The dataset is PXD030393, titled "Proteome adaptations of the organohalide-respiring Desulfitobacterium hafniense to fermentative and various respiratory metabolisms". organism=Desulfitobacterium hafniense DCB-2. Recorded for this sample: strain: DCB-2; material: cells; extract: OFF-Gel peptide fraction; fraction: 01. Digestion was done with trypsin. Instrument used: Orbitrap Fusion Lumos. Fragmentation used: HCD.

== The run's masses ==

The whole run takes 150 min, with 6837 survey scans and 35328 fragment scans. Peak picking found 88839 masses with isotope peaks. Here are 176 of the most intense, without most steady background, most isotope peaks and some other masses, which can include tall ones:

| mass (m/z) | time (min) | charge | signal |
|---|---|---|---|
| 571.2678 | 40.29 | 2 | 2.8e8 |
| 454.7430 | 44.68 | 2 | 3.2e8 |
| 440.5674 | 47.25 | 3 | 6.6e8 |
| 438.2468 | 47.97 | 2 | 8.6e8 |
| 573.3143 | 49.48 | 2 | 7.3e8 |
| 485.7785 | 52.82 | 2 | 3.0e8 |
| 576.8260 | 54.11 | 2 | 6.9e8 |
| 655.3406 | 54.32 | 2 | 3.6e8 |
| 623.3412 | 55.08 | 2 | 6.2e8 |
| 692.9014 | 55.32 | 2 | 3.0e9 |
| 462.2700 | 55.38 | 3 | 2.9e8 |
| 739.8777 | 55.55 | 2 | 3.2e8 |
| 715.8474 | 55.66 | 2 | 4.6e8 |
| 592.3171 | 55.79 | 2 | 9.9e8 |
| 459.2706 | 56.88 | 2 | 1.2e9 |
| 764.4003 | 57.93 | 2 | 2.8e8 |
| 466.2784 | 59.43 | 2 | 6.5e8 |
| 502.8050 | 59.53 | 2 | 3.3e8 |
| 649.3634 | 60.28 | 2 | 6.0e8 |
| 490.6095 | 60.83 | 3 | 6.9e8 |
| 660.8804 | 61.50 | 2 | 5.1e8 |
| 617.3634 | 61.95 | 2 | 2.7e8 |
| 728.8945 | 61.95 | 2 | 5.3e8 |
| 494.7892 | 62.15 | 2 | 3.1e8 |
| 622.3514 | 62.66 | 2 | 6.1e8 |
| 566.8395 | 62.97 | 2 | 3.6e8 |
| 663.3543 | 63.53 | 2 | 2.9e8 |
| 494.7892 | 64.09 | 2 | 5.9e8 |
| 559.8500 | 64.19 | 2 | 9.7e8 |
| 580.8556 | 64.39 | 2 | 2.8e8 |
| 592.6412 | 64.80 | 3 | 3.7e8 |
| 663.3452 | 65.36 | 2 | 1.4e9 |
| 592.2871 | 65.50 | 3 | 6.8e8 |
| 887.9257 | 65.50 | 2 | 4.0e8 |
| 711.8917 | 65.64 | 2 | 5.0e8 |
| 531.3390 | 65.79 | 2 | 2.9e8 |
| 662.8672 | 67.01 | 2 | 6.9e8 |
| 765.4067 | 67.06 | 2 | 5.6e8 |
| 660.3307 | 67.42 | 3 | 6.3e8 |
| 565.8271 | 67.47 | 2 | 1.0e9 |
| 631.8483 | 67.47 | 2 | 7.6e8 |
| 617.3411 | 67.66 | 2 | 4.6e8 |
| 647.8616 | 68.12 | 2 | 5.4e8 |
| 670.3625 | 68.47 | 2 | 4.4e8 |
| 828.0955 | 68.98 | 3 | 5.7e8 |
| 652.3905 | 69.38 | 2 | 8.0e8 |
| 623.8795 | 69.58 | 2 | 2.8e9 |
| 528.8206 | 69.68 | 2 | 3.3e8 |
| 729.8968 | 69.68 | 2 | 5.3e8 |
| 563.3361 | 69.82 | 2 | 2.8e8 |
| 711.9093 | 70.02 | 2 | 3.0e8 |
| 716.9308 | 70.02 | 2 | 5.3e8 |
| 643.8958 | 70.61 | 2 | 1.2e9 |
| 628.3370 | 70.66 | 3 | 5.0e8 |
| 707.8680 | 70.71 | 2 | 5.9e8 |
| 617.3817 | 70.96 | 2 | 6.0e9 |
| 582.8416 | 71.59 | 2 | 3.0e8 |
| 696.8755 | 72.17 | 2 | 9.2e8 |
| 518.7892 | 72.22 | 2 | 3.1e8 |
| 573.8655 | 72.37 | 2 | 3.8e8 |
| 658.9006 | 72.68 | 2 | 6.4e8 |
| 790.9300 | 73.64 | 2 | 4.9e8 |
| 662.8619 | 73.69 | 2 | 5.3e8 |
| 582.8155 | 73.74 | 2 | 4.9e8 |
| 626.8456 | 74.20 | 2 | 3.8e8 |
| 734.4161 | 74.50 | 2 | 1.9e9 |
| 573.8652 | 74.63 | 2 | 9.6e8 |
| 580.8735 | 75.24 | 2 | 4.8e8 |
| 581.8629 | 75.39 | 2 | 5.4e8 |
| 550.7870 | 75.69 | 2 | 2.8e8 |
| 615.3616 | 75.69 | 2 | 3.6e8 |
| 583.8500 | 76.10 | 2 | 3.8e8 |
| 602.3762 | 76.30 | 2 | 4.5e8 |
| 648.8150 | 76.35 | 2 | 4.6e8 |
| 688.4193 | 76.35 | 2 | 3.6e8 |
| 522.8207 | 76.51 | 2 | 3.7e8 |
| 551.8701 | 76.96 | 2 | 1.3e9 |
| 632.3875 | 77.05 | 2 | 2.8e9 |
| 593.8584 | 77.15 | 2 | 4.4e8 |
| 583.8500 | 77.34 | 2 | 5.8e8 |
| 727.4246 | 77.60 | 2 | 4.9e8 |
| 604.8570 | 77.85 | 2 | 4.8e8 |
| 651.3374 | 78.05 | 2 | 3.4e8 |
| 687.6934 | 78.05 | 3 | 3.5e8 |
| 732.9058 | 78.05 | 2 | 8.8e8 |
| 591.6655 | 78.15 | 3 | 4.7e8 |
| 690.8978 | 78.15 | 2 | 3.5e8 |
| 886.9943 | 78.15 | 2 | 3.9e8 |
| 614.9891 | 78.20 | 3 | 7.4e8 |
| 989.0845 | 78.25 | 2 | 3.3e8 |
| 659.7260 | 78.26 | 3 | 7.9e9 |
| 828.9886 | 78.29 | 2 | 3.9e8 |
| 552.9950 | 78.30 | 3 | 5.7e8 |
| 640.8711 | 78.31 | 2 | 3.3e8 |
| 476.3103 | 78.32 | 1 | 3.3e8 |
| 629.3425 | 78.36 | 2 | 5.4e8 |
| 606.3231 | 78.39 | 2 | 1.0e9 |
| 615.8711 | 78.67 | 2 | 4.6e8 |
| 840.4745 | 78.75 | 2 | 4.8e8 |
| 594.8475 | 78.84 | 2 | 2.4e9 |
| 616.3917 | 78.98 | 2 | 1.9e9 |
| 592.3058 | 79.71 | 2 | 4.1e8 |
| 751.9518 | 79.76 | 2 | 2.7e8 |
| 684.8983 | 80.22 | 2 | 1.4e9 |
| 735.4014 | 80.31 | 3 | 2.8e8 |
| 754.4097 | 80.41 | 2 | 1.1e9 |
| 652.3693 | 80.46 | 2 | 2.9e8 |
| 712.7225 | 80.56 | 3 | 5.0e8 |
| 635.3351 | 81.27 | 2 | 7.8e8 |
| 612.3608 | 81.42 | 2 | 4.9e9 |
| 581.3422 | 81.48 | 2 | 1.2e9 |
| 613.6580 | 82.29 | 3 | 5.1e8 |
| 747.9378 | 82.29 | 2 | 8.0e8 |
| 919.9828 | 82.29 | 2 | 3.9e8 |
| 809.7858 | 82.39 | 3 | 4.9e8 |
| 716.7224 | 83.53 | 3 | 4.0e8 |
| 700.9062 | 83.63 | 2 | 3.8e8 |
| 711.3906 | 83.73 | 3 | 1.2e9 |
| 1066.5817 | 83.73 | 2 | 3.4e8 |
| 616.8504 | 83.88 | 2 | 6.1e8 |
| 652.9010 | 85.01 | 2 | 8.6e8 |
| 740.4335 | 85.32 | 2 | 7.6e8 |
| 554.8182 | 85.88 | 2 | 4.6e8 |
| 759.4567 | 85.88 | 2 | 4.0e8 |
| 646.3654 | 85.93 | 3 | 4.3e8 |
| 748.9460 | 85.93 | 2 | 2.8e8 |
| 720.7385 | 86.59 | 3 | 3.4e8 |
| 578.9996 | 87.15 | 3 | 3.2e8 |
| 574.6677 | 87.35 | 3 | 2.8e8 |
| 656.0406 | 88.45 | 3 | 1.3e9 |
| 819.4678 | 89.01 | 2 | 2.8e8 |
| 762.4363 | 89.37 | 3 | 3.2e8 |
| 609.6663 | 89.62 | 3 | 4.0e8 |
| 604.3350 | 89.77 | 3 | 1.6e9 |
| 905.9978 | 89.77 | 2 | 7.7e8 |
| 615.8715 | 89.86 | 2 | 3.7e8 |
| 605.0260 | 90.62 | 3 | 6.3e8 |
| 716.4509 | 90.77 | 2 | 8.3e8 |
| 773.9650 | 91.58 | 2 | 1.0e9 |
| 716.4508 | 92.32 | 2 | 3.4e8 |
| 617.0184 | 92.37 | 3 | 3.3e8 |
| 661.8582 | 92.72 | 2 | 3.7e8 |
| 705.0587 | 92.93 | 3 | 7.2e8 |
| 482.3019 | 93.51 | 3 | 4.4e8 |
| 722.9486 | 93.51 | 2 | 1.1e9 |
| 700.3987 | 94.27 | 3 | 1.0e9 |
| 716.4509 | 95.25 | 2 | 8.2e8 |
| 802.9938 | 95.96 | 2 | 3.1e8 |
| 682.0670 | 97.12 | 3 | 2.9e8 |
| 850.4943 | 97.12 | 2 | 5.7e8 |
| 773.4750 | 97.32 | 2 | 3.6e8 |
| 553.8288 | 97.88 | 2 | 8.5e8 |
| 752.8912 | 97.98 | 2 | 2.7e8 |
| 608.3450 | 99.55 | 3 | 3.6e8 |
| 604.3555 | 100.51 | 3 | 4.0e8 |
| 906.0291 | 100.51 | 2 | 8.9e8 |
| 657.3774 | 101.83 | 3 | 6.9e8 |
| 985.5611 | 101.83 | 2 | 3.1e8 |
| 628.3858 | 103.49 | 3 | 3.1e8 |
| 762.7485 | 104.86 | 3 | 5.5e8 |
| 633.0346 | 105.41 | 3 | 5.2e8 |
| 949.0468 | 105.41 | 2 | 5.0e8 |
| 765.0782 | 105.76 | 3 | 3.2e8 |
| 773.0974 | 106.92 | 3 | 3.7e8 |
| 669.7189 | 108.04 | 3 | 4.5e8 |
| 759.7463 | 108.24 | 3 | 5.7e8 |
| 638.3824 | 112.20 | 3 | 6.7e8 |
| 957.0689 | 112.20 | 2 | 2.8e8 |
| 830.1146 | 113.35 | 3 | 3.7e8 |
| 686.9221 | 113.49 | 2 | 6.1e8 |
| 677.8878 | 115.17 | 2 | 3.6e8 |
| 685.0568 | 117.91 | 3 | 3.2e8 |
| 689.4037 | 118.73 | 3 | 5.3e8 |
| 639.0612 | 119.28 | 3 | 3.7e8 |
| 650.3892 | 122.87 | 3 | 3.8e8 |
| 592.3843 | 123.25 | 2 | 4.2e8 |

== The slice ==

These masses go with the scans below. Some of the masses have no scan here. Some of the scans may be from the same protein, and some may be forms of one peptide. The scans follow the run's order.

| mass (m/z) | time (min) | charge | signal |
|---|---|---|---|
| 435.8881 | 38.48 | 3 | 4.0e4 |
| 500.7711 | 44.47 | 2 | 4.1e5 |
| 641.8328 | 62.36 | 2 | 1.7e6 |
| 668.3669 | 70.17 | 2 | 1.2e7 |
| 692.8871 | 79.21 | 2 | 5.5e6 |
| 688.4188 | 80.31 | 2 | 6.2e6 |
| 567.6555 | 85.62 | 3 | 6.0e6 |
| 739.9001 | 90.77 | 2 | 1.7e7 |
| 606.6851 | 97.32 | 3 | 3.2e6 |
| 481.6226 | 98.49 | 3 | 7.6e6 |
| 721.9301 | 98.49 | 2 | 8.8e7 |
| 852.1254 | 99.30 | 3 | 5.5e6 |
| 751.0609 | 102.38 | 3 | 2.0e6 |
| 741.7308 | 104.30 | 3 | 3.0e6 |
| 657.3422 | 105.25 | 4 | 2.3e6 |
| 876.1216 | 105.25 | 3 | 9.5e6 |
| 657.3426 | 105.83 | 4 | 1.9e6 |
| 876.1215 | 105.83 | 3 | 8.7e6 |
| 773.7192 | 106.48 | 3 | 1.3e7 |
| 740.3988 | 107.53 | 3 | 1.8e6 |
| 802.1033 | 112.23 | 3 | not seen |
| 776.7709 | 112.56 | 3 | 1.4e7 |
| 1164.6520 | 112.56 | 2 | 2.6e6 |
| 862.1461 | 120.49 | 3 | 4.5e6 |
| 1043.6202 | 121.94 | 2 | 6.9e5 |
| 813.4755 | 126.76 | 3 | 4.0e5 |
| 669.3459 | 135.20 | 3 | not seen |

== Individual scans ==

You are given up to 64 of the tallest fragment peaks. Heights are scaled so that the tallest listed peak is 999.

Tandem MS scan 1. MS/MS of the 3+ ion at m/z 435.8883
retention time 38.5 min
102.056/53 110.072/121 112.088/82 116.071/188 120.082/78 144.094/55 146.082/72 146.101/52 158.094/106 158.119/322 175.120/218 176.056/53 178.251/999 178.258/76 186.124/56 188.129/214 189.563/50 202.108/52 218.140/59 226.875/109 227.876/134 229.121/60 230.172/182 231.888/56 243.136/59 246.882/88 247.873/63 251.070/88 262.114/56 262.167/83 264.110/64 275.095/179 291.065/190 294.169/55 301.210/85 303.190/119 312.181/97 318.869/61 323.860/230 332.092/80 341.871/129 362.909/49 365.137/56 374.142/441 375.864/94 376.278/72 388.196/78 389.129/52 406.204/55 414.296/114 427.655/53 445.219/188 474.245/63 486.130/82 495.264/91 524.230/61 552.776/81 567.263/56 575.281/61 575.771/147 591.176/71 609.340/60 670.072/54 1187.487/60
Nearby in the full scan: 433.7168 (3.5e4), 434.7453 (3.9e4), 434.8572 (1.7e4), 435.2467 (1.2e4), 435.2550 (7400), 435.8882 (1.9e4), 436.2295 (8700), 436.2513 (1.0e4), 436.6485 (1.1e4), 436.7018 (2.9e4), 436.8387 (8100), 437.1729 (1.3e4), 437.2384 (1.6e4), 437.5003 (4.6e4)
Annotated peaks: none
Proposed sequence: unidentified

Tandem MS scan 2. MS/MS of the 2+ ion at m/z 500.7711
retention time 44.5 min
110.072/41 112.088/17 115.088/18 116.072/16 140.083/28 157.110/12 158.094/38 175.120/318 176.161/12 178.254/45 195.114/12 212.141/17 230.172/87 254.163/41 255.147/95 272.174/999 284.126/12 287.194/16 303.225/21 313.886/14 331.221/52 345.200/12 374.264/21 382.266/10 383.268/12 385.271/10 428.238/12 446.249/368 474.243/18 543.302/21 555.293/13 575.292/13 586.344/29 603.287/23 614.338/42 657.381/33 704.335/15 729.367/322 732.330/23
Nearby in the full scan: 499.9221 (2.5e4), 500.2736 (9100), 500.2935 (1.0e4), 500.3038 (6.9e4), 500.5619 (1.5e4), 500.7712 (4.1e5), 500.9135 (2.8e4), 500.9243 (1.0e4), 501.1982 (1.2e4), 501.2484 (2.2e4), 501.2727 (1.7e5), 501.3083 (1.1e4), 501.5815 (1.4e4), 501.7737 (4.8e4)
Annotated peaks: 112.088: immonium R-NH3; 157.110: y(1)-H2O+; 158.094: y(1)-NH3+; 175.120: y(1)+; 230.172: whole tag; 254.163: y(2)-H2O+; 255.147: y(2)-NH3+; 272.174: y(2)+; 284.126: internal-DPA; 303.225: a(1)+; 331.221: b(1)+; 428.238: b(2)-H2O+; 446.249: b(2)+; 543.302: b(3)+; 555.293: y(5)+; 586.344: a(4)+; 614.338: b(4)+; 729.367: b(5)+
Proposed sequence: [TMT6plex]-TDPADPR
P(correct): 99%
Source protein: Transcriptional regulator, MerR family (Dhaf_0114, B8FZA0)

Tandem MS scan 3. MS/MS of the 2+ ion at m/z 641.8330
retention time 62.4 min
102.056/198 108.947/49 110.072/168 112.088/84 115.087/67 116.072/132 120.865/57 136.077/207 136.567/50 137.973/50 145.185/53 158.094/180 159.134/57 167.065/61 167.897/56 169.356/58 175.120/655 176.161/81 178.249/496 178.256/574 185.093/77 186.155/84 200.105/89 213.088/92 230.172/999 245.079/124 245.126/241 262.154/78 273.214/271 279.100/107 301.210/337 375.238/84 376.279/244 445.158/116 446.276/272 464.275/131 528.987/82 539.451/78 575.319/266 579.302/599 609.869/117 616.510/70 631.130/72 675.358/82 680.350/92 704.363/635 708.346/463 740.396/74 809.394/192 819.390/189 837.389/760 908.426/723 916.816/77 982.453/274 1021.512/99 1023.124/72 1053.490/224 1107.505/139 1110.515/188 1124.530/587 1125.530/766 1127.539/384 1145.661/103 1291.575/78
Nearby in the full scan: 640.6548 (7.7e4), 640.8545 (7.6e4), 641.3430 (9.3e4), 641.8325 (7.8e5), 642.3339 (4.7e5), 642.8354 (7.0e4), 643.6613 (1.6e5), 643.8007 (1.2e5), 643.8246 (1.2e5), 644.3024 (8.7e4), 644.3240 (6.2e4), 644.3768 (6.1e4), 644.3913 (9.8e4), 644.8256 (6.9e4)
Annotated peaks: 102.056: immonium E; 112.088: immonium R-NH3; 136.077: immonium Y; 158.094: y(1)-NH3+; 175.120: y(1)+; 230.172: whole tag; 245.079: internal-DE; 245.126: y(2)-NH3+; 262.154: y(2)+; 273.214: a(1)+; 279.100: internal-YD; 301.210: b(1)+; 375.238: y(3)+; 445.158: internal-DEEA; 446.276: y(4)+; 464.275: b(2)+; 575.319: y(5)+; 579.302: b(3)+; 680.350: a(4)+; 704.363: y(6)+; 708.346: b(4)+; 809.394: a(5)+; 819.390: y(7)+; 837.389: b(5)+; 908.426: b(6)+; 982.453: y(8)+; 1021.512: b(7)+
Proposed sequence: [TMT6plex]-AYDEEALSR
P(correct): 99%
Source protein: Transcriptional regulator, MerR family (Dhaf_0114, B8FZA0)

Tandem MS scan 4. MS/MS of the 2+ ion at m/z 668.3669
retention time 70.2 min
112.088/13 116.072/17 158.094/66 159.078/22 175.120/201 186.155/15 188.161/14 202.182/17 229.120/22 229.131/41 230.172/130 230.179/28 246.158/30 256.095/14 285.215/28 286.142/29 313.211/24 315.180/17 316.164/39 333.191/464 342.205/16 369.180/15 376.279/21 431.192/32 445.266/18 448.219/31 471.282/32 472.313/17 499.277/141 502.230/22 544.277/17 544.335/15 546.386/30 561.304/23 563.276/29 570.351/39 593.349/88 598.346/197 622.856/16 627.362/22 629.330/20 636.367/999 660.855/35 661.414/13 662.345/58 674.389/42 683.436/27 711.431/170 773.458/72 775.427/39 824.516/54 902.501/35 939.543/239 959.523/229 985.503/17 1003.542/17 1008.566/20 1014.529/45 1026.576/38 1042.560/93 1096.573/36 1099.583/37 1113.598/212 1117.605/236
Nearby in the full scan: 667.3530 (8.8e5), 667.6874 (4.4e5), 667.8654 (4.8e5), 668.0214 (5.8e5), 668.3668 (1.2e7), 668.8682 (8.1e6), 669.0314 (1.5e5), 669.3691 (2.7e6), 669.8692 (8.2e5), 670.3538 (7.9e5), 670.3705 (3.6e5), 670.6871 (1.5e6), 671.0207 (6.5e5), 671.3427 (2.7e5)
Annotated peaks: 112.088: immonium R-NH3; 158.094: y(1)-NH3+; 175.120: y(1)+; 229.131: y(2)-NH3+; 230.172: whole tag; 246.158: y(2)+; 286.142: internal-GEV; 315.180: y(3)-H2O+; 316.164: y(3)-NH3+; 333.191: y(3)+; 342.205: internal-EVI; 431.192: y(4)-NH3+; 448.219: y(4)+; 499.277: b(3)-CH4SO+; 544.277: y(5)-NH3+; 561.304: y(5)+; 563.276: b(3)+; 598.346: b(4)-CH4SO+; 636.367: p-CH4SO++; 662.345: b(4)+; 674.389: y(6)+; 711.431: b(5)-CH4SO+; 773.458: y(7)+; 775.427: b(5)+; 824.516: b(6)-CH4SO+; 902.501: y(8)+; 939.543: b(7)-CH4SO+; 959.523: y(9)+; 1003.542: b(7)+; 1026.576: b(8)-CH4SO+
Proposed sequence: [TMT6plex]-M[Oxidation]GEVILDSAR
P(correct): 99%
Source protein: UPF0210 protein Dhaf_1127 (Dhaf_1127, B8FZW3)

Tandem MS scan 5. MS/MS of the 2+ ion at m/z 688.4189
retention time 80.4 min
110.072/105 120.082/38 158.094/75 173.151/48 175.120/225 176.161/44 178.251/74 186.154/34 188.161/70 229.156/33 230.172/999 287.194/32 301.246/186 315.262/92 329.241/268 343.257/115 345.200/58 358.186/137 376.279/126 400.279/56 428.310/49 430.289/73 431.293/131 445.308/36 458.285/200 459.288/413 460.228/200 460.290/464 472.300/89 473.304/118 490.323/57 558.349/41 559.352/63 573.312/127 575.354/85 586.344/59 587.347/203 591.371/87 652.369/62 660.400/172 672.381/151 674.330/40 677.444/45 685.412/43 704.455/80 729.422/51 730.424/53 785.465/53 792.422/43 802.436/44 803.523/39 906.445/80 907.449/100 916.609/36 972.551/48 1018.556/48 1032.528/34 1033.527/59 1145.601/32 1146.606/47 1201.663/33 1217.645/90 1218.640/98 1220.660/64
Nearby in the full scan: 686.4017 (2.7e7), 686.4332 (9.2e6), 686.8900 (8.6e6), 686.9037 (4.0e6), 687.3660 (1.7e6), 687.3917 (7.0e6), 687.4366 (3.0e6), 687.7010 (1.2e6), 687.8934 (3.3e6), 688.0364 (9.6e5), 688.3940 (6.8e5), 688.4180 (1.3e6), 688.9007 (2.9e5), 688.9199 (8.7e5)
Annotated peaks: 230.172: whole tag; 345.200: b(1)+; 376.279: y(1)+; 460.228: b(2)+; 490.323: y(3)+; 573.312: b(3)+; 591.371: y(4)+; 672.381: b(4)+; 704.455: y(5)+; 785.465: b(5)+; 803.523: y(6)+; 916.609: y(7)+
Proposed sequence: [TMT6plex]-DDLVITGGK[TMT6plex]
P(correct): 90%
Source protein: Dockerin type 1 (Dhaf_2307, B8FTA4)

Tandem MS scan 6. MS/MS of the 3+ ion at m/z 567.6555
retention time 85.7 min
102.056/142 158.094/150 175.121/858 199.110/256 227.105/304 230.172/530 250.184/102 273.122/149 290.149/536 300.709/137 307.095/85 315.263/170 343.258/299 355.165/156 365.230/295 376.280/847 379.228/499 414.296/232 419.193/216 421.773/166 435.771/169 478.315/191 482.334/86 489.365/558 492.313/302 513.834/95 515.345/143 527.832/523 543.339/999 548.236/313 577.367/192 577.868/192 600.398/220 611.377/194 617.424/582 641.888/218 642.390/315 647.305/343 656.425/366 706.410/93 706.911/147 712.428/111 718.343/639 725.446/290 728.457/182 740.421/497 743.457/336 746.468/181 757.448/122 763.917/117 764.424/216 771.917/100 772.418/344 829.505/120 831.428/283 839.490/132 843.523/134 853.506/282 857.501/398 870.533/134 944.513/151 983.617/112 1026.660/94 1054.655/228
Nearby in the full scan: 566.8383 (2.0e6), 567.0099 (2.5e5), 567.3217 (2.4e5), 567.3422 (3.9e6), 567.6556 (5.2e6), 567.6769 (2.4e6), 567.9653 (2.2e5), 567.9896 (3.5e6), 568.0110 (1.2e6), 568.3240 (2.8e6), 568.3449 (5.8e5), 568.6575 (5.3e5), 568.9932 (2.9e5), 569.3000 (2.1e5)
Annotated peaks: 102.056: immonium E; 158.094: y(1)-NH3+; 175.121: y(1)+; 230.172: whole tag; 250.184: b(2)++; 273.122: y(2)-NH3+; 290.149: y(2)+; 315.263: a(1)+; 343.258: b(1)+; 379.228: b(4)++; 419.193: y(3)+; 435.771: b(5)++; 482.334: b(2)-NH3+; 492.313: b(6)++; 527.832: b(7)++; 548.236: y(4)+; 577.367: b(8)++; 577.868: b(8)++ isotope; 611.377: b(3)-NH3+; 641.888: b(9)++; 642.390: b(9)++ isotope; 647.305: y(5)+; 706.410: b(10)++; 706.911: b(10)++ isotope; 718.343: y(6)+; 740.421: b(4)-NH3+; 757.448: b(4)+; 763.917: b(11)++; 831.428: y(7)+; 853.506: b(5)-NH3+; 870.533: b(5)+; 944.513: y(8)+; 983.617: b(6)+; 1026.660: a(7)+; 1054.655: b(7)+
Proposed sequence: [TMT6plex]-LREELLAVEEDR
P(correct): 99%
Source protein: Antitoxin (Dhaf_2330, B8FTC7)

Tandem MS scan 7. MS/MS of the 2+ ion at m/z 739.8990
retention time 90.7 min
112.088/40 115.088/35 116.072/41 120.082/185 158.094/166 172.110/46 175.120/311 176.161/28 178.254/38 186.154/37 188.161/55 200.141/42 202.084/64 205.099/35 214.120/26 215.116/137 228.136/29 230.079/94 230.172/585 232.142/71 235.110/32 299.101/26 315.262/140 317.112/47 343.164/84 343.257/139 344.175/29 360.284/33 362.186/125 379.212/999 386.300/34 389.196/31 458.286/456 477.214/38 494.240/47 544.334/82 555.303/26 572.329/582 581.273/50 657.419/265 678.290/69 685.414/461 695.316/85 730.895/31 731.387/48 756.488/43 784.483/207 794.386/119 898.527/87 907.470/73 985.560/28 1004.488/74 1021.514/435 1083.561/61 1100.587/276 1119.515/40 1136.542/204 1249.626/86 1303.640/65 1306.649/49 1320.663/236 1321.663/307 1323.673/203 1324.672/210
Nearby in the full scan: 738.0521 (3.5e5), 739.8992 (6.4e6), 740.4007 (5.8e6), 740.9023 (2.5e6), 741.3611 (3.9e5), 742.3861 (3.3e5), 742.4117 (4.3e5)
Annotated peaks: 112.088: immonium R-NH3; 120.082: immonium F; 158.094: y(1)-NH3+; 175.120: y(1)+; 200.141: internal-NI-CO; 202.084: internal-NS; 205.099: internal-FG; 214.120: internal-VN; 215.116: y(2)-NH3+; 228.136: internal-NI; 230.079: internal-DN; 230.172: whole tag; 232.142: y(2)+; 299.101: internal-NSD-H2O; 315.262: a(1)+; 317.112: internal-NSD; 343.164: internal-DNI; 343.257: b(1)+; 362.186: y(3)-NH3+; 379.212: y(3)+; 458.286: b(2)+; 477.214: y(4)-NH3+; 494.240: y(4)+; 544.334: a(3)+; 555.303: b(3)-NH3+; 572.329: b(3)+; 581.273: y(5)+; 657.419: a(4)+; 678.290: y(6)-NH3+; 685.414: b(4)+; 695.316: y(6)+; 730.895: p-H2O++; 731.387: p-NH3++; 756.488: a(5)+; 784.483: b(5)+; 794.386: y(7)+; 898.527: b(6)+; 907.470: y(8)+; 985.560: b(7)+; 1004.488: y(9)-NH3+; 1021.514: y(9)+; 1083.561: b(8)-NH3+; 1100.587: b(8)+; 1119.515: y(10)-NH3+; 1136.542: y(10)+
Proposed sequence: [TMT6plex]-LDNIVNSDFGR
P(correct): 99%
Source protein: Asparagine--tRNA ligase (asnS, Q24MK1)

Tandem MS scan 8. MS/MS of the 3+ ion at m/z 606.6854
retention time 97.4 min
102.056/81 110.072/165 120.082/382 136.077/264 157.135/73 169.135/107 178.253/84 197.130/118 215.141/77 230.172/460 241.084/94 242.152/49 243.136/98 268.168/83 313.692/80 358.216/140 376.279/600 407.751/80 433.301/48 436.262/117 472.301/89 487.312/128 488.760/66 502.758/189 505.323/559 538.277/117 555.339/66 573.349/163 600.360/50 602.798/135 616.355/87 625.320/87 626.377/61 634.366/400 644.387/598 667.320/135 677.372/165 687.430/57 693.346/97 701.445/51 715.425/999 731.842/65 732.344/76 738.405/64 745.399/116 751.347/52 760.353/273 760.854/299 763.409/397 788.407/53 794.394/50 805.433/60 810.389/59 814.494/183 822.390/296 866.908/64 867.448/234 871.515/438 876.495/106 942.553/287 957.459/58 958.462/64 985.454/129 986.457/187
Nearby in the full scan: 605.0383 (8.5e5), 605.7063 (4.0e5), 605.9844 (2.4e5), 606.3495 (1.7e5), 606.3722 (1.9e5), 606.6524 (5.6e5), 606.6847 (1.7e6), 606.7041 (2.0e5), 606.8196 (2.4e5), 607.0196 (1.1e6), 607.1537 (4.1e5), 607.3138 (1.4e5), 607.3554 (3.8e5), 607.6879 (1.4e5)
Annotated peaks: 102.056: immonium E; 197.130: internal-LT-H2O; 215.141: internal-LT; 230.172: whole tag; 242.152: internal-AAV; 243.136: internal-LE; 376.279: y(1)+; 472.301: b(2)+; 487.312: y(2)-H2O+; 505.323: y(2)+; 555.339: b(3)-H2O+; 573.349: b(3)+; 616.355: y(3)-H2O+; 626.377: b(4)-H2O+; 634.366: y(3)+; 644.387: b(4)+; 687.430: a(5)+; 715.425: b(5)+; 745.399: y(4)-H2O+; 763.409: y(4)+; 814.494: b(6)+; 871.515: b(7)+; 876.495: y(5)+; 942.553: b(8)+
Proposed sequence: [TMT6plex]-ELTAAVGALEEEK[TMT6plex]
P(correct): 99%
Source protein: Cobalamin B12-binding domain protein (Dhaf_1835, B8FQI7)

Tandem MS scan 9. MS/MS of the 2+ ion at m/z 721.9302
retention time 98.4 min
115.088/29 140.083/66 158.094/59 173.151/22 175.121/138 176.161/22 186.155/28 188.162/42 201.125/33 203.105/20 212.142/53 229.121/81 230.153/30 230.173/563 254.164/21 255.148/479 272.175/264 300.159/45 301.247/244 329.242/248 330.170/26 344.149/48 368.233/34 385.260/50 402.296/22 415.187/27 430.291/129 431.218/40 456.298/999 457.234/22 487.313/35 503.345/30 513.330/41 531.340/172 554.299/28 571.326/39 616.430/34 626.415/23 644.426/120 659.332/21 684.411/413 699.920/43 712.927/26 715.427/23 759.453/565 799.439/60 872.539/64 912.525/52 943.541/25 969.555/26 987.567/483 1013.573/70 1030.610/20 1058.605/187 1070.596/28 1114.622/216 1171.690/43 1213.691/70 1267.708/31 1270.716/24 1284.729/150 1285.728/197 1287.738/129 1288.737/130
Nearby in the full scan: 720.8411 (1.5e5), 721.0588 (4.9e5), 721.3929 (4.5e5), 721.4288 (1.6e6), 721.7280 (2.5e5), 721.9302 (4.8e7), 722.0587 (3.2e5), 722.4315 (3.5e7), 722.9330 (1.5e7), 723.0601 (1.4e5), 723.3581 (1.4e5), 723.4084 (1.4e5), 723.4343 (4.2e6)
Annotated peaks: 158.094: y(1)-NH3+; 175.121: y(1)+; 201.125: internal-LD-CO; 203.105: internal-TT; 229.121: internal-LD; 230.173: whole tag; 254.164: y(2)-H2O+; 255.148: y(2)-NH3+; 272.175: y(2)+; 300.159: internal-LDA; 301.247: a(1)+; 329.242: b(1)+; 330.170: internal-TLD; 344.149: internal-DLD; 368.233: y(3)-NH3+; 385.260: y(3)+; 402.296: a(2)+; 415.187: internal-DLDA; 430.291: b(2)+; 431.218: internal-TTLD; 456.298: y(4)+; 457.234: internal-LDLD; 503.345: a(3)+; 513.330: b(3)-H2O+; 531.340: b(3)+; 554.299: y(5)-NH3+; 571.326: y(5)+; 616.430: a(4)+; 626.415: b(4)-H2O+; 644.426: b(4)+; 684.411: y(6)+; 712.927: p-H2O++; 759.453: b(5)+; 799.439: y(7)+; 872.539: b(6)+; 912.525: y(8)+; 969.555: b(7)-H2O+; 987.567: b(7)+; 1013.573: y(9)+; 1030.610: a(8)+; 1058.605: b(8)+; 1114.622: y(10)+; 1171.690: b(9)+
Proposed sequence: [TMT6plex]-VTTLDLDALPR
P(correct): 99%
Source protein: Asparagine--tRNA ligase (asnS, Q24MK1)

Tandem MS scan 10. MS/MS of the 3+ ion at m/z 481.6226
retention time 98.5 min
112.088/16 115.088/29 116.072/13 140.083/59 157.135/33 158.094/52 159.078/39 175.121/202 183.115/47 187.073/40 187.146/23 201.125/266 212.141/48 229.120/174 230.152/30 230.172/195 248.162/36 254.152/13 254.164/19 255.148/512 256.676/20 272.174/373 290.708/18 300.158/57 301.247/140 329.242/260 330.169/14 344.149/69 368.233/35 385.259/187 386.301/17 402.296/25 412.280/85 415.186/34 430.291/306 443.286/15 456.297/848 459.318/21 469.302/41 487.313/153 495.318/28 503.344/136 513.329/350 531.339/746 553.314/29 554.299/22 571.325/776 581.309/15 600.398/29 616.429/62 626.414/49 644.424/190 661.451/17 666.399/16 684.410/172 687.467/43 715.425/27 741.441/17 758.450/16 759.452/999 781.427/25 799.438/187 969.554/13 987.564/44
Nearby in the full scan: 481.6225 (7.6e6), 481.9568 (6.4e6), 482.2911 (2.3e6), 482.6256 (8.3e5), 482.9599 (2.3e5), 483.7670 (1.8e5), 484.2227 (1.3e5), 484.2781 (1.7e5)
Same neutral mass as scan 9, in a different charge state and at about the same time. Shared peaks include that scan's b(7)+, y(1)+, y(2)+, y(3)+, y(4)+, y(5)+, y(6)+ and y(7)+.
Annotated peaks: 112.088: immonium R-NH3; 158.094: y(1)-NH3+; 159.078: internal-DA-CO; 175.121: y(1)+; 187.073: internal-DA; 201.125: internal-LD-CO; 229.120: internal-LD; 230.172: whole tag; 254.164: y(2)-H2O+; 255.148: y(2)-NH3+; 272.174: y(2)+; 300.158: internal-LDA; 301.247: a(1)+; 329.242: b(1)+; 330.169: internal-TLD; 344.149: internal-DLD; 368.233: y(3)-NH3+; 385.259: y(3)+; 402.296: a(2)+; 412.280: b(2)-H2O+; 415.186: internal-DLDA; 430.291: b(2)+; 456.297: y(4)+; 503.344: a(3)+; 513.329: b(3)-H2O+; 531.339: b(3)+; 553.314: y(5)-H2O+; 554.299: y(5)-NH3+; 571.325: y(5)+; 616.429: a(4)+; 626.414: b(4)-H2O+; 644.424: b(4)+; 666.399: y(6)-H2O+; 684.410: y(6)+; 741.441: b(5)-H2O+; 759.452: b(5)+; 781.427: y(7)-H2O+; 799.438: y(7)+; 969.554: b(7)-H2O+; 987.564: b(7)+
Proposed sequence: [TMT6plex]-VTTLDLDALPR
P(correct): 99%
Source protein: Asparagine--tRNA ligase (asnS, Q24MK1)

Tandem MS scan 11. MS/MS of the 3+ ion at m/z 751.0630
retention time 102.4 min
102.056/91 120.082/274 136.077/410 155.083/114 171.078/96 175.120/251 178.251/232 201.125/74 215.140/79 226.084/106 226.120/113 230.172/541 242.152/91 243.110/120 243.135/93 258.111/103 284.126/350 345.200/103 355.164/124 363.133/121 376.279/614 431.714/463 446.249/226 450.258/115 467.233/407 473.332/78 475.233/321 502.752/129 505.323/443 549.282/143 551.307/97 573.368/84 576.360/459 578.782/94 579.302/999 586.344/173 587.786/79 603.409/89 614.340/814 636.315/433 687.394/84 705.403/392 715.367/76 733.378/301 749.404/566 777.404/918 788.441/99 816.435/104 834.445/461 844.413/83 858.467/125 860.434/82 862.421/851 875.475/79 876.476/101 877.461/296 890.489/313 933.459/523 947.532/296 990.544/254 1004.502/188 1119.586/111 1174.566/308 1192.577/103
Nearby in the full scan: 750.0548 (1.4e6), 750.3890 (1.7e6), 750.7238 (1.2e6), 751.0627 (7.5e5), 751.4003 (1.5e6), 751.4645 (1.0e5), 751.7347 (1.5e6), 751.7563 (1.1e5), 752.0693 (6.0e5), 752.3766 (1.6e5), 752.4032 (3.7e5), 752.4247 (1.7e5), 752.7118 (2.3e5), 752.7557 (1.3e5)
Annotated peaks: 102.056: immonium E; 136.077: immonium Y; 175.120: y(1)+; 230.172: whole tag; 345.200: b(1)+; 363.133: internal-SGW[Dioxidation]; 446.249: b(2)+; 475.233: y(3)-NH3+; 549.282: y(4)+; 586.344: a(4)+; 614.340: b(4)+; 636.315: y(5)+; 749.404: y(6)+; 777.404: b(5)+; 860.434: y(7)-NH3+; 877.461: y(7)+; 890.489: b(6)+; 990.544: y(8)+; 1119.586: y(9)+
Proposed sequence: [TMT6plex]-DTPAYLNQELQISGW[Dioxidation]VR
P(correct): 85%
Runners-up: something else - 15%
Source protein: Asparagine--tRNA ligase (asnS, Q24MK1)

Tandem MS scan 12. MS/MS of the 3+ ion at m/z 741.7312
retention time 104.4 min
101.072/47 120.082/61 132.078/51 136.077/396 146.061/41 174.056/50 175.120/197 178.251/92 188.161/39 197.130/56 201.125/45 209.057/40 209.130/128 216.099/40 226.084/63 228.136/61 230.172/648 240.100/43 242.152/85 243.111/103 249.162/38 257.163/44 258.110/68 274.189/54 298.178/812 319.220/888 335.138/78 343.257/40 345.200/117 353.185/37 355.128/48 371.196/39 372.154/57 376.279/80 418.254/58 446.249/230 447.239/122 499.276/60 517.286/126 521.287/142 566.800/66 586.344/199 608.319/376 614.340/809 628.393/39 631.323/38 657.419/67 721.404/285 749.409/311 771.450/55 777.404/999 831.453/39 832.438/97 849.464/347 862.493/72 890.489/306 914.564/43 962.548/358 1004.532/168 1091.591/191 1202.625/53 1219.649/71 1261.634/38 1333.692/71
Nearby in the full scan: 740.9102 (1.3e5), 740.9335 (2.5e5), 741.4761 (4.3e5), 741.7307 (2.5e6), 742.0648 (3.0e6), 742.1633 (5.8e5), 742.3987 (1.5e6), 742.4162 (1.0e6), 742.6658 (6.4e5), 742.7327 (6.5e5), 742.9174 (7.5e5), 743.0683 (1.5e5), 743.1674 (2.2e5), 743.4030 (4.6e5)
Compared with scan 11, the neutral mass is about 28.00 Da lighter. Recurring here: that scan's b(1)+, b(2)+, b(4)+, b(5)+, b(6)+ and y(1)+. Moved by the same mass: that scan's y(4)+ to 521.287, y(5)+ to 608.319, y(6)+ to 721.404, y(7)+ to 849.464, y(8)+ to 962.548.
Annotated peaks: 101.072: immonium Q; 136.077: immonium Y; 175.120: y(1)+; 201.125: internal-IS; 228.136: internal-LN; 230.172: whole tag; 240.100: internal-QE-H2O; 242.152: internal-LQ; 243.111: internal-NQ; 257.163: y(2)-NH3+; 258.110: internal-QE; 274.189: y(2)+; 335.138: internal-SGW[Trp->Kynurenin]; 345.200: b(1)+; 353.185: internal-QEL-H2O; 371.196: internal-QEL; 372.154: internal-NQE; 418.254: a(2)+; 446.249: b(2)+; 447.239: y(3)-NH3+; 521.287: y(4)+; 586.344: a(4)+; 608.319: y(5)+; 614.340: b(4)+; 721.404: y(6)+; 749.409: a(5)+; 777.404: b(5)+; 831.453: y(7)-H2O+; 832.438: y(7)-NH3+; 849.464: y(7)+; 862.493: a(6)+; 890.489: b(6)+; 962.548: y(8)+; 1004.532: b(7)+; 1091.591: y(9)+; 1202.625: y(10)-NH3+; 1219.649: y(10)+; 1261.634: b(9)+; 1333.692: y(11)+
Proposed sequence: [TMT6plex]-DTPAYLNQELQISGW[Trp->Kynurenin]VR
P(correct): 85%
Runners-up: something else - 15%
Source protein: Asparagine--tRNA ligase (asnS, Q24MK1)

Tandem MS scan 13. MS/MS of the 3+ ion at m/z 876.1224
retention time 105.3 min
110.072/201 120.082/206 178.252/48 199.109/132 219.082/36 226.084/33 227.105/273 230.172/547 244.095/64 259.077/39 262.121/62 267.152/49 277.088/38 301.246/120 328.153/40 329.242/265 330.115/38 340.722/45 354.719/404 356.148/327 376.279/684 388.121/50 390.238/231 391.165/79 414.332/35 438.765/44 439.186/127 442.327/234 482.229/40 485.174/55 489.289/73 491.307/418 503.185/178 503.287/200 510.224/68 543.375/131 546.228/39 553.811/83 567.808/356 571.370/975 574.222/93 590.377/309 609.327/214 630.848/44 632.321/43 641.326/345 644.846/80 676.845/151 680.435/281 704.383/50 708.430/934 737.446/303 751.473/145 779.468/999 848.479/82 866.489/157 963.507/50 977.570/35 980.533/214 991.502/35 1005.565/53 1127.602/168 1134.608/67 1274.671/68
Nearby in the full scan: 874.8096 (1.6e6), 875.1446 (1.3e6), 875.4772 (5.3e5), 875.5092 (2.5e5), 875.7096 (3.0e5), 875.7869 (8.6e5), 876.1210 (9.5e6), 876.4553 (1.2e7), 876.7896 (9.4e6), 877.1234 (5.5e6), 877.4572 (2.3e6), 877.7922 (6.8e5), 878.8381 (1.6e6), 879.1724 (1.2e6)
Annotated peaks: 110.072: immonium H; 120.082: immonium F; 199.109: internal-PE-CO; 219.082: internal-M[Oxidation]A; 226.084: internal-NE-H2O; 227.105: internal-PE; 230.172: whole tag; 244.095: internal-NE; 259.077: internal-EM[Oxidation]-H2O; 262.121: internal-FN; 277.088: internal-EM[Oxidation]; 301.246: a(1)+; 329.242: b(1)+; 354.719: b(4)++; 356.148: internal-PEE; 376.279: y(1)+; 390.238: b(5)++; 391.165: internal-FNE; 414.332: a(2)+; 438.765: b(6)++; 442.327: b(2)+; 491.307: y(2)+; 503.185: internal-PEEM[Oxidation]; 503.287: b(7)++; 543.375: a(3)+; 567.808: b(8)++; 571.370: b(3)+; 574.222: internal-PEEM[Oxidation]A; 590.377: y(3)+; 632.321: b(9)-H2O++; 641.326: b(9)++; 676.845: b(10)++; 680.435: a(4)+; 708.430: b(4)+; 737.446: y(4)+; 751.473: a(5)+; 779.468: b(5)+; 848.479: y(5)-H2O+; 866.489: y(5)+; 963.507: y(6)-NH3+; 977.570: a(7)+; 980.533: y(6)+; 1005.565: b(7)+; 1127.602: y(7)+; 1134.608: b(8)+; 1274.671: y(8)+
Proposed sequence: [TMT6plex]-VLEHAPEEM[Oxidation]AFFNEFVDK[TMT6plex]
P(correct): 99%
Source protein: Asparagine--tRNA ligase (asnS, Q24MK1)

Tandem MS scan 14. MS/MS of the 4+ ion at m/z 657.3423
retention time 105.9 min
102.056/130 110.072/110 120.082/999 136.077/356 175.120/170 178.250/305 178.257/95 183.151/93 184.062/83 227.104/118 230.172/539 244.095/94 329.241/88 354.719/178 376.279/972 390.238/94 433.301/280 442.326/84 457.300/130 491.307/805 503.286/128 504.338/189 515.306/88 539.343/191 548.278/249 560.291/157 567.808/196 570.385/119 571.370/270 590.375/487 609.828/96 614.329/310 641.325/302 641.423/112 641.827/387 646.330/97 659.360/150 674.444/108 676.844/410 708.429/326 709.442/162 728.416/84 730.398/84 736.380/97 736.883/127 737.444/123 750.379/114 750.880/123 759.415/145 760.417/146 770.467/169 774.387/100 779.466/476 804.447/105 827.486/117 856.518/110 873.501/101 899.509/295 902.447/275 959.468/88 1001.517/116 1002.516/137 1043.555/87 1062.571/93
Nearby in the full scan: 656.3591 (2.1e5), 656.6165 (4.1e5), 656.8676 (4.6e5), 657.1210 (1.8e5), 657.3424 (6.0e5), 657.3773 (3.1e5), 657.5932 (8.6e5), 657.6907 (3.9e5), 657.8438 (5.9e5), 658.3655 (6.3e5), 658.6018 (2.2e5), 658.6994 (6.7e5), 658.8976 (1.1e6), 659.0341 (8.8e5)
Same neutral mass as scan 13, in a different charge state. Shared peaks include scan 13's b(7)++, b(8)++, b(9)++, b(10)++, y(1)+, y(2)+, y(3)+ and y(4)+.
Annotated peaks: 102.056: immonium E; 110.072: immonium H; 120.082: immonium F; 227.104: internal-PE; 230.172: whole tag; 244.095: internal-NE; 329.241: b(1)+; 354.719: b(4)++; 376.279: y(1)+; 390.238: b(5)++; 442.326: b(2)+; 491.307: y(2)+; 503.286: b(7)++; 567.808: b(8)++; 571.370: b(3)+; 590.375: y(3)+; 641.325: b(9)++; 641.827: b(9)++ isotope; 676.844: b(10)++; 708.429: b(4)+; 737.444: y(4)+; 750.379: b(11)++; 750.880: b(11)++ isotope; 779.466: b(5)+
Proposed sequence: [TMT6plex]-VLEHAPEEM[Oxidation]AFFNEFVDK[TMT6plex]
P(correct): 99%
Source protein: Asparagine--tRNA ligase (asnS, Q24MK1)

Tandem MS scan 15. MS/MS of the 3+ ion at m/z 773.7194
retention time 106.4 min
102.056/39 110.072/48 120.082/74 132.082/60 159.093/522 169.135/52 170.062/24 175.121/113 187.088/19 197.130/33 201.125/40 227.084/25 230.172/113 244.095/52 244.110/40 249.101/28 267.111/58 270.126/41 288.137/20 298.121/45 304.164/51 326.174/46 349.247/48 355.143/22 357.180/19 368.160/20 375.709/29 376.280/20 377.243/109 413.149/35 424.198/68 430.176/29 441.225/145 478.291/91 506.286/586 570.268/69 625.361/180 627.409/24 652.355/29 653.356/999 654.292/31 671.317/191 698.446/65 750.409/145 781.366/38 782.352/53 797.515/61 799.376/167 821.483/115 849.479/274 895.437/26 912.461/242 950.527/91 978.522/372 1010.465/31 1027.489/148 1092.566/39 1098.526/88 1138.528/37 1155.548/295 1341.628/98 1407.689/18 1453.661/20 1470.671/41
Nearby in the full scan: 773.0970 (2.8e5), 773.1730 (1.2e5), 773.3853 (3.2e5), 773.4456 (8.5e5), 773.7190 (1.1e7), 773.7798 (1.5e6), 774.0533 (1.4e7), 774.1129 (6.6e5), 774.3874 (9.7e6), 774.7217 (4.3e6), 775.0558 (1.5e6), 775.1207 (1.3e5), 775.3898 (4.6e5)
Annotated peaks: 102.056: immonium E; 110.072: immonium H; 120.082: immonium F; 159.093: immonium W; 169.135: internal-PV-CO; 175.121: y(1)+; 197.130: internal-PV; 230.172: whole tag; 244.095: internal-GAD; 244.110: internal-WG; 249.101: internal-EH-H2O; 267.111: internal-EH; 304.164: y(2)+; 326.174: internal-PVE; 349.247: a(1)+; 357.180: internal-DLQ; 368.160: internal-TEH; 377.243: b(1)+; 424.198: y(3)-NH3+; 430.176: internal-WGAD; 441.225: y(3)+; 478.291: a(2)+; 506.286: b(2)+; 570.268: y(4)+; 625.361: a(3)+; 653.356: b(3)+; 654.292: y(5)-NH3+; 671.317: y(5)+; 750.409: b(4)+; 781.366: y(6)-H2O+; 782.352: y(6)-NH3+; 799.376: y(6)+; 821.483: a(5)+; 849.479: b(5)+; 895.437: y(7)-NH3+; 912.461: y(7)+; 950.527: a(6)+; 978.522: b(6)+; 1010.465: y(8)-NH3+; 1027.489: y(8)+; 1098.526: y(9)+; 1138.528: y(10)-NH3+; 1155.548: y(10)+; 1341.628: y(11)+; 1407.689: b(10)+; 1470.671: y(12)+
Proposed sequence: [TMT6plex]-FEFPVEWGADLQTEHER
P(correct): 99%
Source protein: Asparagine--tRNA ligase (asnS, Q24MK1)

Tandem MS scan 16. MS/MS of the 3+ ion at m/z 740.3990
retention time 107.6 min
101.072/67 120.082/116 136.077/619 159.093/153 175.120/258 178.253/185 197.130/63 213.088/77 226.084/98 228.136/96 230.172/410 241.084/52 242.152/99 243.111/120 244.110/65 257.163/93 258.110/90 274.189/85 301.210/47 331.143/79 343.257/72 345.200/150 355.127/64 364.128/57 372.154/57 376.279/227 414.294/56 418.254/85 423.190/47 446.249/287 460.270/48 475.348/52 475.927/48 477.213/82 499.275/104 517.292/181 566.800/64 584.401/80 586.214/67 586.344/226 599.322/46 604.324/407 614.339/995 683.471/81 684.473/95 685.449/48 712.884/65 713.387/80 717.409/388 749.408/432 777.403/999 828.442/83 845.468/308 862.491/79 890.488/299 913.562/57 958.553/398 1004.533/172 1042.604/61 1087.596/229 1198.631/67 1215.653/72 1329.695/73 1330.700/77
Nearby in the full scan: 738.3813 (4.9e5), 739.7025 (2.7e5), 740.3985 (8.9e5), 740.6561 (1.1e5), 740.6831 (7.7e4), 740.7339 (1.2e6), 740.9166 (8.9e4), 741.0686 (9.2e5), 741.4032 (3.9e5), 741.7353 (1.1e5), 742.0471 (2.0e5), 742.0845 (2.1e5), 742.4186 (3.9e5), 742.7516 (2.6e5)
Compared with scan 12, this peptide measures about 4.00 Da lighter. Shared peaks include that scan's b(1)+, b(2)+, b(4)+, b(5)+, b(6)+, b(7)+, y(1)+ and y(2)+. Moved by the same mass: scan 12's y(4)+ to 517.292, y(5)+ to 604.324, y(6)+ to 717.409, y(7)+ to 845.468, y(8)+ to 958.553.
Annotated peaks: 101.072: immonium Q; 136.077: immonium Y; 159.093: immonium W; 175.120: y(1)+; 228.136: internal-LN; 230.172: whole tag; 242.152: internal-LQ; 243.111: internal-NQ; 244.110: internal-GW; 257.163: y(2)-NH3+; 258.110: internal-QE; 274.189: y(2)+; 331.143: internal-SGW; 345.200: b(1)+; 372.154: internal-NQE; 418.254: a(2)+; 446.249: b(2)+; 460.270: y(3)+; 517.292: y(4)+; 586.344: a(4)+; 599.322: y(10)-H2O++; 604.324: y(5)+; 614.339: b(4)+; 712.884: y(12)-H2O++; 713.387: y(12)-NH3++; 717.409: y(6)+; 749.408: a(5)+; 777.403: b(5)+; 828.442: y(7)-NH3+; 845.468: y(7)+; 862.491: a(6)+; 890.488: b(6)+; 958.553: y(8)+; 1004.533: b(7)+; 1087.596: y(9)+; 1198.631: y(10)-NH3+; 1215.653: y(10)+; 1329.695: y(11)+; 1330.700: y(11)+ isotope
Proposed sequence: [TMT6plex]-DTPAYLNQELQISGWVR
P(correct): 99%
Source protein: Asparagine--tRNA ligase (asnS, Q24MK1)

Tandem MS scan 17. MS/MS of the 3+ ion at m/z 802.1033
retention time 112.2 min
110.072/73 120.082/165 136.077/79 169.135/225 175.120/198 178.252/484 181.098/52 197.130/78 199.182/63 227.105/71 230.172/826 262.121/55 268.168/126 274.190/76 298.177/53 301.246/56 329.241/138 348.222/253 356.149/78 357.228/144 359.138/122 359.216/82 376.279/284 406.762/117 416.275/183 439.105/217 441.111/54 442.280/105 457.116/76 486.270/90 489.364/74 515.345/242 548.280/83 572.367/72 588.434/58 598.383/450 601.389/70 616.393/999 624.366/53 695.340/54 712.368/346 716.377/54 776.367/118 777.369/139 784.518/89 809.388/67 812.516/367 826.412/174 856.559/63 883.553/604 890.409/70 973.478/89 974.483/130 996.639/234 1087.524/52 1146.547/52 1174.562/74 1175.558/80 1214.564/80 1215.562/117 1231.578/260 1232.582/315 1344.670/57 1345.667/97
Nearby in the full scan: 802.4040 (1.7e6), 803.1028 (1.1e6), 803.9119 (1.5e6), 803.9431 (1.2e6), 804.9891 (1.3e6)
Annotated peaks: 120.082: immonium F; 175.120: y(1)+; 230.172: whole tag; 268.168: internal-PVA; 274.190: y(2)+; 298.177: internal-VTP; 301.246: a(1)+; 329.241: b(1)+; 356.149: internal-PEE; 357.228: y(3)-CH4SO+; 416.275: b(2)+; 486.270: y(4)-CH4SO+; 515.345: b(3)+; 598.383: b(4)-H2O+; 616.393: b(4)+; 712.368: y(6)-CH4SO+; 776.367: y(6)+; 784.518: a(6)+; 812.516: b(6)+; 826.412: y(7)-CH4SO+; 883.553: b(7)+; 890.409: y(7)+; 973.478: y(8)-CH4SO+; 996.639: b(8)+; 1087.524: y(9)-CH4SO+; 1174.562: y(10)-CH4SO+; 1175.558: y(10)-CH4SO+ isotope; 1231.578: y(11)-CH4SO+; 1232.582: y(11)-CH4SO+ isotope; 1344.670: y(12)-CH4SO+
Proposed sequence: [TMT6plex]-VSVTPVALLGSNFNPEEM[Oxidation]VR
P(correct): 99%
Source protein: UPF0210 protein Dhaf_1127 (Dhaf_1127, B8FZW3)

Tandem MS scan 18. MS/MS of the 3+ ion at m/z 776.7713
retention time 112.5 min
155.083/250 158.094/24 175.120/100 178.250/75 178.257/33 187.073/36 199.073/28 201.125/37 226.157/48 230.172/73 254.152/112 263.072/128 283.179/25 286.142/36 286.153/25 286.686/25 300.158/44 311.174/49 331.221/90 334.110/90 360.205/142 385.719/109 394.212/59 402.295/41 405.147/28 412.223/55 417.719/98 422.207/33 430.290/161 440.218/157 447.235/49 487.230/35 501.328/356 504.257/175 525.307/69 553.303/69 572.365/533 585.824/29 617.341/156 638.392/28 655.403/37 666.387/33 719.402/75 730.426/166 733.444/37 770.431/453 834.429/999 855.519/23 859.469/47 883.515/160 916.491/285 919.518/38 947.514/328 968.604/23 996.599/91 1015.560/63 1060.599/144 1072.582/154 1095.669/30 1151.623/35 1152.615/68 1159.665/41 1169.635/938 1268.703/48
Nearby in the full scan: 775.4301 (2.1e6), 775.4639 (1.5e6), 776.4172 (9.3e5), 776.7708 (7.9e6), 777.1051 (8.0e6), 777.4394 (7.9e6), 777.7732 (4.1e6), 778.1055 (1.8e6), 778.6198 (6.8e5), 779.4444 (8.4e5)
Annotated peaks: 155.083: internal-PG; 158.094: y(1)-NH3+; 175.120: y(1)+; 187.073: internal-GE; 230.172: whole tag; 254.152: internal-VPG; 263.072: internal-M[Oxidation]D; 286.142: internal-VGE; 286.153: y(2)-NH3+; 300.158: internal-GEI; 311.174: internal-PGVG; 331.221: b(1)+; 334.110: internal-AM[Oxidation]D; 402.295: a(2)+; 405.147: internal-AAM[Oxidation]D; 430.290: b(2)+; 440.218: internal-PGVGE; 447.235: y(4)+; 487.230: y(5)-NH3+; 501.328: b(3)+; 504.257: y(5)+; 553.303: internal-PGVGEI; 572.365: b(4)+; 617.341: y(6)+; 655.403: b(5)-CH4SO+; 719.402: b(5)+; 730.426: y(7)+; 770.431: b(6)-CH4SO+; 834.429: b(6)+; 859.469: y(8)+; 883.515: b(7)-CH4SO+; 916.491: y(9)+; 919.518: a(7)+; 947.514: b(7)+; 996.599: b(8)-CH4SO+; 1015.560: y(10)+; 1060.599: b(8)+; 1072.582: y(11)+; 1095.669: b(9)-CH4SO+; 1151.623: y(12)-H2O+; 1152.615: y(12)-NH3+; 1159.665: b(9)+; 1169.635: y(12)+; 1268.703: y(13)+
Proposed sequence: [TMT6plex]-TVAAM[Oxidation]DLLVPGVGEIIGGSQR
P(correct): 99%
Source protein: Asparagine--tRNA ligase (asnS, Q24MK1)

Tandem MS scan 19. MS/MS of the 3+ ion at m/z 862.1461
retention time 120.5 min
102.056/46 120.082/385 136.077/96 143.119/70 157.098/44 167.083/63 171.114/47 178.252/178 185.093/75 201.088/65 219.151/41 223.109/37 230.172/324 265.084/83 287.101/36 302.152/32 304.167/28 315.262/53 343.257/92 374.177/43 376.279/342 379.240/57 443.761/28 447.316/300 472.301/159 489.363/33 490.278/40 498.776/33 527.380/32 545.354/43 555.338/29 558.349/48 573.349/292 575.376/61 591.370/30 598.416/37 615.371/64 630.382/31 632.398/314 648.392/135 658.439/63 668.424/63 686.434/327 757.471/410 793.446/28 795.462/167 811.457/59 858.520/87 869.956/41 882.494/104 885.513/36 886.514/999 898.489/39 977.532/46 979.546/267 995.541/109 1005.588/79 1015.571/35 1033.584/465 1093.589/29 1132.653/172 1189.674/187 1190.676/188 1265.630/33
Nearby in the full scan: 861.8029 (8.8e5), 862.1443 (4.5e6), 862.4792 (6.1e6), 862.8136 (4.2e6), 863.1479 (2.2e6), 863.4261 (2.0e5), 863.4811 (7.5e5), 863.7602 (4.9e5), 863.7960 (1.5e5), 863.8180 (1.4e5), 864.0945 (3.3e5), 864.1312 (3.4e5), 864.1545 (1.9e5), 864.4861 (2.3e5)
Annotated peaks: none
Proposed sequence: unassigned

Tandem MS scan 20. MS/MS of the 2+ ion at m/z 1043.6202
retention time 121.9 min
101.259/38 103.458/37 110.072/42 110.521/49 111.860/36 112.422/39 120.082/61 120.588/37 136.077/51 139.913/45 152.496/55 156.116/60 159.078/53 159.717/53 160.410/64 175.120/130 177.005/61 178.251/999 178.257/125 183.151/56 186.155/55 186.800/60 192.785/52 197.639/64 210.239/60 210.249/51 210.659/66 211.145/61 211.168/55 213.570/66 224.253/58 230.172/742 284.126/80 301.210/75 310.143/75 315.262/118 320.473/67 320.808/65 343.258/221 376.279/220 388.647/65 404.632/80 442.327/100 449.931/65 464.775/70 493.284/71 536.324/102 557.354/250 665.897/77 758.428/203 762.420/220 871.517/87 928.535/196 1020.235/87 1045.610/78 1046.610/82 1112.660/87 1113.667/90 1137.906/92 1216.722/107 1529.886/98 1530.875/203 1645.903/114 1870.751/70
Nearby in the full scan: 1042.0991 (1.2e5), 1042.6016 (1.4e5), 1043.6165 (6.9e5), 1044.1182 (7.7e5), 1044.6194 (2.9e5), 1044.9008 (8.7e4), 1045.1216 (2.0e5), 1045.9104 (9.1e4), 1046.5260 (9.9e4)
Annotated peaks: 120.082: immonium F; 175.120: y(1)+; 230.172: whole tag; 315.262: a(1)+; 343.258: b(1)+; 442.327: b(2)+; 536.324: y(4)+; 557.354: b(3)+; 758.428: b(5)+; 762.420: y(6)+; 871.517: b(6)+; 928.535: b(7)+; 1045.610: y(9)+; 1046.610: y(9)+ isotope; 1112.660: b(9)+; 1113.667: b(9)+ isotope; 1529.886: y(14)+
Proposed sequence: [TMT6plex]-LVDSNLGIAIVPETFIR
P(correct): 98%
Source protein: Transcriptional regulator, LysR family (Dhaf_0620, B8FV40)

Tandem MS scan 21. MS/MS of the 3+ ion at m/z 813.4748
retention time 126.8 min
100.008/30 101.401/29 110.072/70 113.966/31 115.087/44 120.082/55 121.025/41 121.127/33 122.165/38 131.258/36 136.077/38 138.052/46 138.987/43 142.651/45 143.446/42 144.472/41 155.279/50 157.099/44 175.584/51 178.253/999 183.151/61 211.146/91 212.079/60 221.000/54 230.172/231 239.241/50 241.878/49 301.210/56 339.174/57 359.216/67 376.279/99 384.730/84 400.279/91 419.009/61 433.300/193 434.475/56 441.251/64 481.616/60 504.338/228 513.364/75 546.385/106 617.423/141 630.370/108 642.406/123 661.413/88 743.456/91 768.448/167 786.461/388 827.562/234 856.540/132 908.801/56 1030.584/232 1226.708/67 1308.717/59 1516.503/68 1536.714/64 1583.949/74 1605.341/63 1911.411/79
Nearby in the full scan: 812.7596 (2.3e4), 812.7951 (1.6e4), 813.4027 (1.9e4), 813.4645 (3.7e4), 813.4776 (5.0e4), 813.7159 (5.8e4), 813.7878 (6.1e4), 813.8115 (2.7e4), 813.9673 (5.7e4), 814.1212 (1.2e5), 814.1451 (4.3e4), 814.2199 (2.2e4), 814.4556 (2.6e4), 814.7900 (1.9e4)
Annotated peaks: 110.072: immonium H; 230.172: whole tag; 359.216: b(1)+; 376.279: y(1)+; 433.300: y(2)+; 546.385: y(3)+; 630.370: b(4)+; 661.413: y(4)+; 743.456: b(5)+; 856.540: b(6)+
Proposed sequence: [TMT6plex]-EIASILLGTVEGDLHDIGK[TMT6plex]
P(correct): 90%
Source protein: Cobalamin B12-binding domain protein (Dhaf_1835, B8FQI7)

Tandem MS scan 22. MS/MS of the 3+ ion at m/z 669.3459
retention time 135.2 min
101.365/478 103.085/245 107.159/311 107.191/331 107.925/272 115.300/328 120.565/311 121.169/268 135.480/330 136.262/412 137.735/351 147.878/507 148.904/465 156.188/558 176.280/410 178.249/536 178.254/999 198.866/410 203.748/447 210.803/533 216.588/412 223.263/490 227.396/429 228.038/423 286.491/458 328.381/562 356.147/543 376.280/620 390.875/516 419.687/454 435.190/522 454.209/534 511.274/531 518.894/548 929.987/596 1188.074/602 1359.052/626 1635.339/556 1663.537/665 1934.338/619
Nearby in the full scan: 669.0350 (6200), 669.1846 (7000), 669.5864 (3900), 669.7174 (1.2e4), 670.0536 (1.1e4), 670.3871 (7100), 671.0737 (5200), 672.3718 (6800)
Annotated peaks: none
Proposed sequence: none found

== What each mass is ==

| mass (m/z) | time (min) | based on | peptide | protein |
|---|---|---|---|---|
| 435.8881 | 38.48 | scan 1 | unassigned | - |
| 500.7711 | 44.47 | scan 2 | [TMT6plex]-TDPADPR | Transcriptional regulator, MerR family (B8FZA0) |
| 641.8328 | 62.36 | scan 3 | [TMT6plex]-AYDEEALSR | Transcriptional regulator, MerR family (B8FZA0) |
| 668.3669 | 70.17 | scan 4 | [TMT6plex]-M[Oxidation]GEVILDSAR | UPF0210 protein Dhaf_1127 (B8FZW3) |
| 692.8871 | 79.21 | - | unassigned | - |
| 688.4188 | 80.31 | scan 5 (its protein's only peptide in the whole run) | [TMT6plex]-DDLVITGGK[TMT6plex] | Dockerin type 1 (B8FTA4) (rests on one peptide) |
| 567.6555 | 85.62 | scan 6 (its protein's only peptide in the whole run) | [TMT6plex]-LREELLAVEEDR | Antitoxin (B8FTC7) (rests on one peptide) |
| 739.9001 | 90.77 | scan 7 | [TMT6plex]-LDNIVNSDFGR | asnS |
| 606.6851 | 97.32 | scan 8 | [TMT6plex]-ELTAAVGALEEEK[TMT6plex] | Cobalamin B12-binding domain protein (B8FQI7) |
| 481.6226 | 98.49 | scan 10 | [TMT6plex]-VTTLDLDALPR | asnS |
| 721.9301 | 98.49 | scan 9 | [TMT6plex]-VTTLDLDALPR | asnS |
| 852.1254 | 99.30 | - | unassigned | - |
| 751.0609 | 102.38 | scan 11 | [TMT6plex]-DTPAYLNQELQISGW[Dioxidation]VR | asnS |
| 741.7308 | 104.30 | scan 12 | [TMT6plex]-DTPAYLNQELQISGW[Trp->Kynurenin]VR | asnS |
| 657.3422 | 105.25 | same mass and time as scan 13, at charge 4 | [TMT6plex]-VLEHAPEEM[Oxidation]AFFNEFVDK[TMT6plex] | asnS |
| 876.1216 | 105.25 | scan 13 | [TMT6plex]-VLEHAPEEM[Oxidation]AFFNEFVDK[TMT6plex] | asnS |
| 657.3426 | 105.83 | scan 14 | [TMT6plex]-VLEHAPEEM[Oxidation]AFFNEFVDK[TMT6plex] | asnS |
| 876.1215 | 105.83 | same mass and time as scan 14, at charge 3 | [TMT6plex]-VLEHAPEEM[Oxidation]AFFNEFVDK[TMT6plex] | asnS |
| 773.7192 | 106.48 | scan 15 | [TMT6plex]-FEFPVEWGADLQTEHER | asnS |
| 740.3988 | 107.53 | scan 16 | [TMT6plex]-DTPAYLNQELQISGWVR | asnS |
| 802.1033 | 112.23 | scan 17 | [TMT6plex]-VSVTPVALLGSNFNPEEM[Oxidation]VR | UPF0210 protein Dhaf_1127 (B8FZW3) |
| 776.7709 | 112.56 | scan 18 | [TMT6plex]-TVAAM[Oxidation]DLLVPGVGEIIGGSQR | asnS |
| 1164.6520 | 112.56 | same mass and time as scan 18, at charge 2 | [TMT6plex]-TVAAM[Oxidation]DLLVPGVGEIIGGSQR | asnS |
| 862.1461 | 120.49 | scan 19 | unassigned | - |
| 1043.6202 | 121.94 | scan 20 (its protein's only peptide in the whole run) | [TMT6plex]-LVDSNLGIAIVPETFIR | Transcriptional regulator, LysR family (B8FV40) (rests on one peptide) |
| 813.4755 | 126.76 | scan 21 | [TMT6plex]-EIASILLGTVEGDLHDIGK[TMT6plex] | Cobalamin B12-binding domain protein (B8FQI7) |
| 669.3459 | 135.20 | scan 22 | unassigned | - |

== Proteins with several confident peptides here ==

- Scans 2 and 3: 2 peptides of Transcriptional regulator, MerR family (Dhaf_0114, B8FZA0). These scans cover residues 41-49 and 287-293 of its 329 residues.
- Scans 4 and 17: 2 peptides of UPF0210 protein Dhaf_1127 (Dhaf_1127, B8FZW3). These scans cover residues 79-98 and 168-177 of its 455 residues.
- Scans 7, 9, 10, 11, 12, 13, 14, 15, 16 and 18: 6 peptides of Asparagine--tRNA ligase (asnS, Q24MK1). These scans cover residues 12-28, 176-186, 274-291, 297-307, 324-340 and 373-393 of its 463 residues.
- Scans 8 and 21: 2 peptides of Cobalamin B12-binding domain protein (Dhaf_1835, B8FQI7). These scans cover residues 6-18 and 89-107 of its 212 residues.